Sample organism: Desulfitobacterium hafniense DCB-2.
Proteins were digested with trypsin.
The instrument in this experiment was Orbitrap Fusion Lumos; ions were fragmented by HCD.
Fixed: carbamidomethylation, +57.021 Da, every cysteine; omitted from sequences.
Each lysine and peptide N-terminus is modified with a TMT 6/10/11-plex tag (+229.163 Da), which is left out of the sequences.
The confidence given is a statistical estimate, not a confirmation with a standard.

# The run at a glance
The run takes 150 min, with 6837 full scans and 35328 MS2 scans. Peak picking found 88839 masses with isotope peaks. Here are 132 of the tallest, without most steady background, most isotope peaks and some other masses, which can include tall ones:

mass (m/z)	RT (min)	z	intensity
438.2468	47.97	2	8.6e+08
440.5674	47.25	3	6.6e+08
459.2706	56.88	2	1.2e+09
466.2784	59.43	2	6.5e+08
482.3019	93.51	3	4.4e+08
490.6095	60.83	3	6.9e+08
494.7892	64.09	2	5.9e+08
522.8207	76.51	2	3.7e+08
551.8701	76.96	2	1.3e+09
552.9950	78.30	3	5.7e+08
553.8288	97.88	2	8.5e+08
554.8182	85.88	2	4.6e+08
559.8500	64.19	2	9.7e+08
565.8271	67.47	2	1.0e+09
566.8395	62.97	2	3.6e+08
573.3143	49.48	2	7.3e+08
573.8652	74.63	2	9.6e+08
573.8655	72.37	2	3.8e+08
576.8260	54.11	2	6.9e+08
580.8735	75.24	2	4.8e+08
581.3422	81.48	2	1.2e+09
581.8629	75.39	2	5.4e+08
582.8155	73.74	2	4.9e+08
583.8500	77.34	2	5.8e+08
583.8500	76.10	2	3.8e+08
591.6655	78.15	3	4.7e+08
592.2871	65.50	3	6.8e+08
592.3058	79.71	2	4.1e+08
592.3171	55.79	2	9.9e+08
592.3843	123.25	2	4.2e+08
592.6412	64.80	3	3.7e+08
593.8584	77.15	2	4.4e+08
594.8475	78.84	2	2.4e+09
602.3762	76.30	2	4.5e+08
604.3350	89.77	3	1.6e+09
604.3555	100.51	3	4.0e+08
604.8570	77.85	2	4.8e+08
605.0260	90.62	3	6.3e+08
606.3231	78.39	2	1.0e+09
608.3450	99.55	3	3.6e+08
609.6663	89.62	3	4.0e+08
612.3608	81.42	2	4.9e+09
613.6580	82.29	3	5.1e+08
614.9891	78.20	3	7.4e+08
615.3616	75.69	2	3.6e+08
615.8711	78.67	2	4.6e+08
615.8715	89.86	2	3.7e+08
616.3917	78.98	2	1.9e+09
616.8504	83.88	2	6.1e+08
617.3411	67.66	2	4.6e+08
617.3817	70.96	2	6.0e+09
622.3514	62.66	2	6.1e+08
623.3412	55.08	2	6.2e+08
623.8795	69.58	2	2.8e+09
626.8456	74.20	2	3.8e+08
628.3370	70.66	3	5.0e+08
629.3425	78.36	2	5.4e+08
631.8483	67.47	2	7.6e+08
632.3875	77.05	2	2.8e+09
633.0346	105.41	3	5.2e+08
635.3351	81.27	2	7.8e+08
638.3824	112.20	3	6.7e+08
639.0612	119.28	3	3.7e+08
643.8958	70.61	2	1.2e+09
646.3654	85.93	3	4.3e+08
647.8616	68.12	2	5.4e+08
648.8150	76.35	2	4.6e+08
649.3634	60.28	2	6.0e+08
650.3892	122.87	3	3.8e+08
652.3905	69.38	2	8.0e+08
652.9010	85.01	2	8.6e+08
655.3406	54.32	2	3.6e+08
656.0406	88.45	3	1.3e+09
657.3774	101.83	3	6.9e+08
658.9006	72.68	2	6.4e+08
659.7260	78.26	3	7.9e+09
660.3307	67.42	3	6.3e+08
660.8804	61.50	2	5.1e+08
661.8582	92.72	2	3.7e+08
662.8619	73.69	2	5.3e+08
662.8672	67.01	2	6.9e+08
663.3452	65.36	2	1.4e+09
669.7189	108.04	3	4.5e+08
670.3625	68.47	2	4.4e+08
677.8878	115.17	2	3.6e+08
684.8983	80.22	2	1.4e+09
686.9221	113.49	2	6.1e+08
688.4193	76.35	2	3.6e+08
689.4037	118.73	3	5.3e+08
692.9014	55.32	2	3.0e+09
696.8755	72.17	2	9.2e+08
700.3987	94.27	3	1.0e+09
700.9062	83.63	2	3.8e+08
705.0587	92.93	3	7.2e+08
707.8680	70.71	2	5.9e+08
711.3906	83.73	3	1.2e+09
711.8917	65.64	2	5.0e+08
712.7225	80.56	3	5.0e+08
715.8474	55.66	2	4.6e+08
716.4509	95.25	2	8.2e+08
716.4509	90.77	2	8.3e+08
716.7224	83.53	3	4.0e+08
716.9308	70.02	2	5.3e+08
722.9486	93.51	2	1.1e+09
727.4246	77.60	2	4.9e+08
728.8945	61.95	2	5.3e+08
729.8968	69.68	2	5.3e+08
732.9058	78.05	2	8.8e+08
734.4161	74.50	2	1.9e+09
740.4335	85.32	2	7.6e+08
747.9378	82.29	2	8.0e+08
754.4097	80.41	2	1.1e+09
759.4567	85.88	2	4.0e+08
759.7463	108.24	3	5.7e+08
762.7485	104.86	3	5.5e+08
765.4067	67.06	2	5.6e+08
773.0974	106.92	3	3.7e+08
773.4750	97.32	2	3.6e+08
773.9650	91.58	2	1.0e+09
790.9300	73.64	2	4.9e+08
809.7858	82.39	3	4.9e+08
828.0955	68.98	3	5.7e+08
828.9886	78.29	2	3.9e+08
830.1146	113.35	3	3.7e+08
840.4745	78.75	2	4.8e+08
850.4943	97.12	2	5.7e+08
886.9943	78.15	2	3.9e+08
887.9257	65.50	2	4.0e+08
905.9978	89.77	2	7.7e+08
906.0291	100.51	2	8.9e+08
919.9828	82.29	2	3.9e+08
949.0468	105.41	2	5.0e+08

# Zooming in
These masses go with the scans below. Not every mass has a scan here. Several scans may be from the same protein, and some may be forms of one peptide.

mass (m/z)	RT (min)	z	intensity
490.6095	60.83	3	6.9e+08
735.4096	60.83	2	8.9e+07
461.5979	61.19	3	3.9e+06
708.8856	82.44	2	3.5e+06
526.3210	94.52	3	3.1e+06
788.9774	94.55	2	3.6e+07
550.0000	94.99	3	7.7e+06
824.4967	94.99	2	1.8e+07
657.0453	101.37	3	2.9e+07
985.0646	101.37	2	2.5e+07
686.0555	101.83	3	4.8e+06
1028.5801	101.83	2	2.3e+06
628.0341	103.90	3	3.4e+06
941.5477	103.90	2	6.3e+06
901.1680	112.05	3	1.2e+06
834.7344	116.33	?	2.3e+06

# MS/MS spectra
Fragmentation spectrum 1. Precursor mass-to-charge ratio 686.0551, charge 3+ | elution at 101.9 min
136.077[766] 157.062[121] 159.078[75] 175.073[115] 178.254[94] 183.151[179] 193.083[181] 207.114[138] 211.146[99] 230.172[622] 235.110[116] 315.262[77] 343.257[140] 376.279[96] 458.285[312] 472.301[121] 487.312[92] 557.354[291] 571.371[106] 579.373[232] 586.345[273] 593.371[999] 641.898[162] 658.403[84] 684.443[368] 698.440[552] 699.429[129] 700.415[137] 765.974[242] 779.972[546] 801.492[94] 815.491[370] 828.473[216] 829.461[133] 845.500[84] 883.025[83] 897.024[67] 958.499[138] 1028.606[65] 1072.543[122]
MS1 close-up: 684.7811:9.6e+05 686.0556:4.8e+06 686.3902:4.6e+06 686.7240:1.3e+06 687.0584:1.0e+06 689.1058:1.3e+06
Annotated peaks: 193.083 = y2 +SS | 343.257 = b1 +I | 458.285 = b2 +D | 586.345 = b3 +Q | 699.429 = b4 +L | 828.473 = b5 +E | 593.371 = b6 2+ +K | 641.898 = b7 2+ +P | 698.440 = b8 2+ +I | 779.972 = b9 2+ +Y | 815.491 = b10 2+ +A | 897.024 = b11 2+ +Y | 175.073 = y2-H2O | 315.262 = a1 | 159.078 = internal AS | 183.151 = internal PI-CO | 207.114 = internal YA-CO | 211.146 = internal PI | 235.110 = internal YA | 487.312 = internal EK | 136.077 = imm. Y | 230.172 = whole tag
Assignment: IDQLEKPIYAYASS [near certain]
Protein: Putative cell wall binding repeat 2-containing protein (Dhaf_4483, B8FWI6)

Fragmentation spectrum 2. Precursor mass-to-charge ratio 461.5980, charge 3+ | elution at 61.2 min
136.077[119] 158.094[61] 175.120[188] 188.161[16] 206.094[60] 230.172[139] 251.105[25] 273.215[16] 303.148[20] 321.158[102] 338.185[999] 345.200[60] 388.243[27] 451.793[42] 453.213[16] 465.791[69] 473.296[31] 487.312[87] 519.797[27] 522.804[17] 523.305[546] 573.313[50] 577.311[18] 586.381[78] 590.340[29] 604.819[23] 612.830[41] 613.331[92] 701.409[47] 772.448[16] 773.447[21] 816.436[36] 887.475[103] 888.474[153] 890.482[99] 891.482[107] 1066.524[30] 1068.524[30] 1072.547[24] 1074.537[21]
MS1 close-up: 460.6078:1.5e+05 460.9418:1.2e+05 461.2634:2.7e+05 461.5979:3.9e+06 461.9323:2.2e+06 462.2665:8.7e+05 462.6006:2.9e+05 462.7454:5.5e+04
Annotated peaks: 175.120 = y1 +R | 338.185 = y2 +Y | 453.213 = y3 +D | 519.797 = y6 2+ +DIK | 345.200 = b1 +D | 573.313 = b3 +DI | 465.791 = b4 2+ +K | 523.305 = b5 2+ +D | 158.094 = y1-NH3 | 321.158 = y2-NH3 | 473.296 = internal KD | 586.381 = internal DIK | 701.409 = internal DIKD | 136.077 = imm. Y | 230.172 = whole tag
Assignment: DDIKDYR [near certain]
Protein: Putative cell wall binding repeat 2-containing protein (Dhaf_4483, B8FWI6)

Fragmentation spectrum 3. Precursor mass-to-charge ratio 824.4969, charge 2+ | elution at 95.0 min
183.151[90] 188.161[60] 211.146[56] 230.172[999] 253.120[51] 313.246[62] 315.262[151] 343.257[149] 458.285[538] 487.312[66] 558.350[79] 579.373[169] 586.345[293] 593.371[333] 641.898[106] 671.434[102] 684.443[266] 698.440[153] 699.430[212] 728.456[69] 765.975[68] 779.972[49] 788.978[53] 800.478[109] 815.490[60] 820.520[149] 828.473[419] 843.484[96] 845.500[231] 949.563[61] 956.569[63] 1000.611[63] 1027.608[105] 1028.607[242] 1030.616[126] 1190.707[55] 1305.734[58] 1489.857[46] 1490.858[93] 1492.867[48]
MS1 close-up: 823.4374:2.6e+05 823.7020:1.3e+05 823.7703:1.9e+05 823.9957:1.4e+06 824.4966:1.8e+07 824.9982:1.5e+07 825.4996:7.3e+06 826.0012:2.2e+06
Relative to scan 1, the neutral mass is about 408.16 Da lighter. The peaks in common include scan 1's b2, b3, b4, b5, b6 2+, b7 2+, b8 2+ and b9 2+.
Annotated peaks: 253.120 = y2 +YA | 820.520 = y5 +KPI | 949.563 = y6 +E | 1190.707 = y8 +QL | 1305.734 = y9 +D | 343.257 = b1 +I | 458.285 = b2 +D | 586.345 = b3 +Q | 699.430 = b4 +L | 828.473 = b5 +E | 593.371 = b6 2+ +K | 641.898 = b7 2+ +P | 698.440 = b8 2+ +I | 779.972 = b9 2+ +Y | 315.262 = a1 | 558.350 = a3 | 671.434 = a4 | 800.478 = a5 | 815.490 = precursor-H2O 2+ | 183.151 = internal PI-CO | 211.146 = internal PI | 487.312 = internal EK | 728.456 = internal QLEK | 230.172 = whole tag
Assignment: IDQLEKPIYA [near certain]
Protein: Putative cell wall binding repeat 2-containing protein (Dhaf_4483, B8FWI6)

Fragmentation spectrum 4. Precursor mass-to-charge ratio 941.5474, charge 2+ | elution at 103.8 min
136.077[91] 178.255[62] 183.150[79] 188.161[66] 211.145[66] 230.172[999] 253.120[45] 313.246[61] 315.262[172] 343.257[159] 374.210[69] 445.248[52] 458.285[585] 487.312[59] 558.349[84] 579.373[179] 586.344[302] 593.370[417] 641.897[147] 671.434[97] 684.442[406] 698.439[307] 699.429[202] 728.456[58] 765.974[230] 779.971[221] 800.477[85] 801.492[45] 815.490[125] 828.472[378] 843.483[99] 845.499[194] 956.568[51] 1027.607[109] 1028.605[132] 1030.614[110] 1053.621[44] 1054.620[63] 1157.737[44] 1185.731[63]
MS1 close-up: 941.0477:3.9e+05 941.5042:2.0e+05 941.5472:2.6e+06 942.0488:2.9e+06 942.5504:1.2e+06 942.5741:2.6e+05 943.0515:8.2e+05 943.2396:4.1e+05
Relative to scan 1, this peptide measures about 174.06 Da lighter. Recurring here: scan 1's b3, b4, b5, b6 2+, b7 2+, b8 2+, b9 2+ and b10 2+.
Annotated peaks: 253.120 = y2 +YA | 1054.620 = y7 | 343.257 = b1 +I | 458.285 = b2 +D | 586.344 = b3 +Q | 699.429 = b4 +L | 828.472 = b5 +E | 1185.731 = b6 +K | 593.370 = b6 2+ | 641.897 = b7 2+ +P | 698.439 = b8 2+ +I | 779.971 = b9 2+ +Y | 815.490 = b10 2+ +A | 315.262 = a1 | 558.349 = a3 | 671.434 = a4 | 800.477 = a5 | 1157.737 = a6 | 183.150 = internal PI-CO | 211.145 = internal PI | 374.210 = internal PIY | 445.248 = internal PIYA | 487.312 = internal EK | 728.456 = internal QLEK | 136.077 = imm. Y | 230.172 = whole tag
Assignment: IDQLEKPIYAYA [near certain]
Protein: Putative cell wall binding repeat 2-containing protein (Dhaf_4483, B8FWI6)

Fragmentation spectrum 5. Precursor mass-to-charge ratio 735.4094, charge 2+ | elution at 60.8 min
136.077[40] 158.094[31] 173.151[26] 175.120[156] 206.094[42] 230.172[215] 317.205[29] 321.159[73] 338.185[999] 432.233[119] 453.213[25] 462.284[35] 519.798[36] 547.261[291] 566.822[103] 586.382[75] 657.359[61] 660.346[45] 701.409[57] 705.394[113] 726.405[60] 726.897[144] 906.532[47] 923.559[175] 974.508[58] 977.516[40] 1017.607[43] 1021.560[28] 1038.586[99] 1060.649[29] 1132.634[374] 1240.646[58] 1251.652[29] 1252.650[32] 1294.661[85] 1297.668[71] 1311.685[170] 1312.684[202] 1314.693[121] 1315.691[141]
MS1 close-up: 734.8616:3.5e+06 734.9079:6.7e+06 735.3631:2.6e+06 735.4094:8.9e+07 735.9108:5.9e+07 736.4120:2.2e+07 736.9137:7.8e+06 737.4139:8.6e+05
Compared with scan 2, the neutral mass is about 87.03 Da heavier. Recurring here: that scan's y1, y2, y3 and y6 2+. Shifted by that mass, divided by the ion's charge: scan 2's b1 to 432.233 (b2 here), b3 to 660.346 (b4 here), b5 2+ to 566.822 (b6 2+ here).
Annotated peaks: 175.120 = y1 +R | 338.185 = y2 +Y | 453.213 = y3 +D | 923.559 = y5 +IK | 462.284 = y5 2+ | 1038.586 = y6 +D | 519.798 = y6 2+ | 317.205 = b1 +S | 432.233 = b2 +D | 547.261 = b3 +D | 660.346 = b4 +I | 1017.607 = b5 +K | 1132.634 = b6 +D | 566.822 = b6 2+ | 158.094 = y1-NH3 | 321.159 = y2-NH3 | 906.532 = y5-NH3 | 1021.560 = y6-NH3 | 726.405 = precursor-H2O 2+ | 726.897 = precursor-NH3 2+ | 586.382 = internal DIK | 701.409 = internal DDIK | 136.077 = imm. Y | 230.172 = whole tag
Assignment: SDDIKDYR [near certain]
Protein: Putative cell wall binding repeat 2-containing protein (Dhaf_4483, B8FWI6)

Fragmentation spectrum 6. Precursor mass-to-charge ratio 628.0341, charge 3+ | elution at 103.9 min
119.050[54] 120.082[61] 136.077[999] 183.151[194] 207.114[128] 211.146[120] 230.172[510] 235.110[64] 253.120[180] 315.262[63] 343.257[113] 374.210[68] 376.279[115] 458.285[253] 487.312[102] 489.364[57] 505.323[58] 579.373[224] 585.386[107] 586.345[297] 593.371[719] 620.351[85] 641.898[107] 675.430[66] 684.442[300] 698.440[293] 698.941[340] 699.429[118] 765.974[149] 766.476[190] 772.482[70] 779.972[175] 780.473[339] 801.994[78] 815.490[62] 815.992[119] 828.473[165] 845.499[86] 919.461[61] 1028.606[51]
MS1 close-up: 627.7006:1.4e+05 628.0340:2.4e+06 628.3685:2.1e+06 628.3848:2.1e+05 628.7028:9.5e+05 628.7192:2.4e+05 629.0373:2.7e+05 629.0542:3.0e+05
Same neutral mass as scan 4, at another charge and at about the same time. Recurring here: scan 4's b4, b5, b6 2+, b7 2+, b8 2+, b9 2+, b10 2+ and y2.
Annotated peaks: 253.120 = y2 +YA | 343.257 = b1 +I | 458.285 = b2 +D | 586.345 = b3 +Q | 699.429 = b4 +L | 828.473 = b5 +E | 593.371 = b6 2+ +K | 641.898 = b7 2+ +P | 698.440 = b8 2+ +I | 779.972 = b9 2+ +Y | 815.490 = b10 2+ +A | 235.110 = y2-H2O | 315.262 = a1 | 183.151 = internal PI-CO | 211.146 = internal PI | 374.210 = internal PIY | 487.312 = internal EK | 136.077 = imm. Y | 230.172 = whole tag | 698.941 = b8 2+ 13C | 815.992 = b10 2+ 13C
Assignment: IDQLEKPIYAYA [near certain]
Protein: Putative cell wall binding repeat 2-containing protein (Dhaf_4483, B8FWI6)

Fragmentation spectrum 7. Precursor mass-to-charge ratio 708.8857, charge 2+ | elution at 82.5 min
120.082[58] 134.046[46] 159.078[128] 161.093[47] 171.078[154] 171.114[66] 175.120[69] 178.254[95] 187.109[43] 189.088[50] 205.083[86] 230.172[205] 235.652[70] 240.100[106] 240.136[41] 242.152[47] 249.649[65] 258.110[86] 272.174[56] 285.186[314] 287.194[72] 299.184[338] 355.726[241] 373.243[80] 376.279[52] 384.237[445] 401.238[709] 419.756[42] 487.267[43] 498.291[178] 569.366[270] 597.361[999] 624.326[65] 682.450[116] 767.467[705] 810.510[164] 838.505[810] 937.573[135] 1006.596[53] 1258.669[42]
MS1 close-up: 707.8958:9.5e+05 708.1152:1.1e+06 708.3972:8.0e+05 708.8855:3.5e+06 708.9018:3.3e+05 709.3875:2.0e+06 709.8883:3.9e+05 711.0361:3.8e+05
Annotated peaks: 134.046 = y1 +D | 205.083 = y2 +A | 287.194 = b1 +G | 401.238 = b2 +N | 498.291 = b3 +P | 597.361 = b4 +V | 767.467 = b6 +IG | 838.505 = b7 +A | 937.573 = b8 +V | 1006.596 = b9-H2O | 373.243 = a2 | 569.366 = a4 | 810.510 = a7 | 159.078 = internal SA | 161.093 = internal ST-CO | 171.078 = internal ST-H2O | 171.114 = internal IG | 187.109 = internal VS | 189.088 = internal ST | 242.152 = internal IGA | 230.172 = whole tag
Assignment: GNPVIGAVSTSAD [near certain]
Protein: Putative cell wall binding repeat 2-containing protein (Dhaf_4483, B8FWI6)

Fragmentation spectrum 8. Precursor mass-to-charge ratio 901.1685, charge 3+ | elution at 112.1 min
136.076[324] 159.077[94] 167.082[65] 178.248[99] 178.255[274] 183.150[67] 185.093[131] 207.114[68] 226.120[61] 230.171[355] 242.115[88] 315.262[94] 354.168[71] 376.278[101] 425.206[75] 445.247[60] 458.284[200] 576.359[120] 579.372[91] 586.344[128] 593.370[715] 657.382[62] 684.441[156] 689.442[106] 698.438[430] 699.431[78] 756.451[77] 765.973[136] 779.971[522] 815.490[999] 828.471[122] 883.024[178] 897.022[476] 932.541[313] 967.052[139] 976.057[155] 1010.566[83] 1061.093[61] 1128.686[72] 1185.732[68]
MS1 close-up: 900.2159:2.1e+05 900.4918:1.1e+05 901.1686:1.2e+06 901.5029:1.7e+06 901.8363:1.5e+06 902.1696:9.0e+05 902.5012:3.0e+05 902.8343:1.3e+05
Compared with scan 1, this peptide measures about 645.34 Da heavier. The peaks in common include scan 1's b3, b4, b5, b6 2+, b8 2+, b9 2+, b10 2+ and b11 2+.
Annotated peaks: 458.284 = b2 +ID | 586.344 = b3 +Q | 699.431 = b4 +L | 828.471 = b5 +E | 1185.732 = b6 +K | 593.370 = b6 2+ | 698.438 = b8 2+ +PI | 779.971 = b9 2+ +Y | 815.490 = b10 2+ +A | 897.022 = b11 2+ +Y | 932.541 = b12 2+ +A | 976.057 = b13 2+ +S | 967.052 = b13-H2O 2+ | 1010.566 = b14-H2O 2+ | 1061.093 = b15-H2O 2+ | 315.262 = a1 | 159.077 = internal AS | 445.247 = internal PIYA | 136.076 = imm. Y | 230.171 = whole tag
Assignment: IDQLEKPIYAYASSTTTASAL [near certain]
Protein: Putative cell wall binding repeat 2-containing protein (Dhaf_4483, B8FWI6)

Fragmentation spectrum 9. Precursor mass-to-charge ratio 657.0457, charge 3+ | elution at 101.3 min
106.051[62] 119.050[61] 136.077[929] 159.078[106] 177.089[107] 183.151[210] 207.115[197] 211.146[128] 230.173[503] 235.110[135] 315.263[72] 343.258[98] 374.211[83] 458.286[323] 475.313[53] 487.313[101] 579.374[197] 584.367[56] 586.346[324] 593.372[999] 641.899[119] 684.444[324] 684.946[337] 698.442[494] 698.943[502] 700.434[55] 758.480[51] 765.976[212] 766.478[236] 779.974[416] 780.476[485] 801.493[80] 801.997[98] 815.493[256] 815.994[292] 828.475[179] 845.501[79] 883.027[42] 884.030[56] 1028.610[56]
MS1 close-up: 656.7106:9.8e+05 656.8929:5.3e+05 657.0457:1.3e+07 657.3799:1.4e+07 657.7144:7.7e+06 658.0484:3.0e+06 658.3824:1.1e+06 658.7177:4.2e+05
Against scan 1, the neutral mass is about 87.03 Da lighter. The peaks in common include scan 1's b2, b3, b5, b6 2+, b7 2+, b8 2+, b9 2+ and b10 2+. Shifted by that mass: that scan's y2 to 106.051 (y1 here).
Annotated peaks: 106.051 = y1 +S | 177.089 = y2 +A | 343.258 = b1 +I | 458.286 = b2 +D | 586.346 = b3 +Q | 828.475 = b5 +LE | 593.372 = b6 2+ +K | 641.899 = b7 2+ +P | 698.442 = b8 2+ +I | 779.974 = b9 2+ +Y | 815.493 = b10 2+ +A | 159.078 = y2-H2O | 584.367 = b6-H2O 2+ | 315.263 = a1 | 183.151 = internal PI-CO | 207.115 = internal YA-CO | 211.146 = internal PI | 235.110 = internal YA | 374.211 = internal PIY | 487.313 = internal EK | 136.077 = imm. Y | 230.173 = whole tag | 698.943 = b8 2+ 13C | 780.476 = b9 2+ 13C | 815.994 = b10 2+ 13C
Assignment: IDQLEKPIYAYAS [near certain]
Protein: Putative cell wall binding repeat 2-containing protein (Dhaf_4483, B8FWI6)

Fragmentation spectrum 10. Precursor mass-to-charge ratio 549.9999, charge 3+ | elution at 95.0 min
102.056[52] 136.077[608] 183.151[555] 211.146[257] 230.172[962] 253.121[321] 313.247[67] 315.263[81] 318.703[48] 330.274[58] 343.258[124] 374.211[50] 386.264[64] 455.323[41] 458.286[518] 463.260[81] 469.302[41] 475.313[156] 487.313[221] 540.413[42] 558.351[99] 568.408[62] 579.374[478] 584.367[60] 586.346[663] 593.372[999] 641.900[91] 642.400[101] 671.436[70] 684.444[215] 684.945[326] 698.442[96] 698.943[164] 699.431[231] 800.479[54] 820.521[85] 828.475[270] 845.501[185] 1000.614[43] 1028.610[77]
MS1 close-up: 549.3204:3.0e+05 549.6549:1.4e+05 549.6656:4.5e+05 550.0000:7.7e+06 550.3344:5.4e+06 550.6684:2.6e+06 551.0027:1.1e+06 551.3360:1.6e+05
The same neutral mass as scan 3, in a different charge state and at about the same time. The peaks in common include scan 3's b3, b4, b5, b6 2+, b7 2+, b8 2+, y2 and y5.
Annotated peaks: 253.121 = y2 +YA | 463.260 = y4 +PI | 820.521 = y5 +K | 343.258 = b1 +I | 458.286 = b2 +D | 586.346 = b3 +Q | 699.431 = b4 +L | 828.475 = b5 +E | 593.372 = b6 2+ +K | 641.900 = b7 2+ +P | 698.442 = b8 2+ +I | 584.367 = b6-H2O 2+ | 315.263 = a1 | 558.351 = a3 | 671.436 = a4 | 800.479 = a5 | 183.151 = internal PI-CO | 211.146 = internal PI | 374.211 = internal PIY | 455.323 = internal KP | 469.302 = internal EK-H2O | 487.313 = internal EK | 568.408 = internal KPI | 102.056 = imm. E | 136.077 = imm. Y | 230.172 = whole tag | 642.400 = b7 2+ 13C | 698.943 = b8 2+ 13C
Assignment: IDQLEKPIYA [near certain]
Protein: Putative cell wall binding repeat 2-containing protein (Dhaf_4483, B8FWI6)

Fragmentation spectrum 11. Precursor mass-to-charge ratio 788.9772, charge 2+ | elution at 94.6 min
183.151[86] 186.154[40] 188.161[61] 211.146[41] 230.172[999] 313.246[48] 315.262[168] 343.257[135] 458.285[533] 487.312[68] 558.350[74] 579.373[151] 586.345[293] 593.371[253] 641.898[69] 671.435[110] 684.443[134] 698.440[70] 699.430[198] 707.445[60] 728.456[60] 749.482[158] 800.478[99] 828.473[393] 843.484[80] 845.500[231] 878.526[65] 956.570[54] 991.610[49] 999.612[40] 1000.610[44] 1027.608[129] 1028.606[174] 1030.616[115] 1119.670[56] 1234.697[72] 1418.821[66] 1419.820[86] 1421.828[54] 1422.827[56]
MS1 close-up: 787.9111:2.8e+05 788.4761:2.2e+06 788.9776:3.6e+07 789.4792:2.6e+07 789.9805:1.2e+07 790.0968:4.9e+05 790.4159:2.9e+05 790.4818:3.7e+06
Relative to scan 10, the neutral mass is about 71.04 Da lighter. Shared peaks include that scan's b1, b2, b3, b4, b5, b6 2+, b7 2+ and b8 2+. Moved by the same mass: scan 10's y5 to 749.482 (y4 here).
Annotated peaks: 749.482 = y4 | 878.526 = y5 +E | 991.610 = y6 +L | 1119.670 = y7 +Q | 1234.697 = y8 +D | 343.257 = b1 +I | 458.285 = b2 +D | 586.345 = b3 +Q | 699.430 = b4 +L | 828.473 = b5 +E | 593.371 = b6 2+ +K | 641.898 = b7 2+ +P | 698.440 = b8 2+ +I | 315.262 = a1 | 558.350 = a3 | 671.435 = a4 | 800.478 = a5 | 183.151 = internal PI-CO | 211.146 = internal PI | 487.312 = internal EK | 728.456 = internal QLEK | 230.172 = whole tag
Assignment: IDQLEKPIY [near certain]
Protein: Putative cell wall binding repeat 2-containing protein (Dhaf_4483, B8FWI6)

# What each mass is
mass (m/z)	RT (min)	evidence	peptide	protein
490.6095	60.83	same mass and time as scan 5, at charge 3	SDDIKDYR	Putative cell wall binding repeat 2-containing protein (B8FWI6)
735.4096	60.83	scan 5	SDDIKDYR	Putative cell wall binding repeat 2-containing protein (B8FWI6)
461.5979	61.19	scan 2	DDIKDYR	Putative cell wall binding repeat 2-containing protein (B8FWI6)
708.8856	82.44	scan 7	GNPVIGAVSTSAD	Putative cell wall binding repeat 2-containing protein (B8FWI6)
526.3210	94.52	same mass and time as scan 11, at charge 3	IDQLEKPIY	Putative cell wall binding repeat 2-containing protein (B8FWI6)
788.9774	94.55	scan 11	IDQLEKPIY	Putative cell wall binding repeat 2-containing protein (B8FWI6)
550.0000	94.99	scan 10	IDQLEKPIYA	Putative cell wall binding repeat 2-containing protein (B8FWI6)
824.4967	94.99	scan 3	IDQLEKPIYA	Putative cell wall binding repeat 2-containing protein (B8FWI6)
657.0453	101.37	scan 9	IDQLEKPIYAYAS	Putative cell wall binding repeat 2-containing protein (B8FWI6)
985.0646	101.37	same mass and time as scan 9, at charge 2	IDQLEKPIYAYAS	Putative cell wall binding repeat 2-containing protein (B8FWI6)
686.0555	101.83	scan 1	IDQLEKPIYAYASS	Putative cell wall binding repeat 2-containing protein (B8FWI6)
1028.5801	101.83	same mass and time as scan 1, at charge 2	IDQLEKPIYAYASS	Putative cell wall binding repeat 2-containing protein (B8FWI6)
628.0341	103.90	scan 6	IDQLEKPIYAYA	Putative cell wall binding repeat 2-containing protein (B8FWI6)
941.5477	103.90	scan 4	IDQLEKPIYAYA	Putative cell wall binding repeat 2-containing protein (B8FWI6)
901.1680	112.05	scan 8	IDQLEKPIYAYASSTTTASAL	Putative cell wall binding repeat 2-containing protein (B8FWI6)
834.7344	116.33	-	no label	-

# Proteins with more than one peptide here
- Scans 1, 2, 3, 4, 5, 6, 7, 8, 9, 10 and 11: 9 peptides of Putative cell wall binding repeat 2-containing protein (Dhaf_4483, B8FWI6). These scans cover residues 881-909 and 936-948 of its 1135 residues.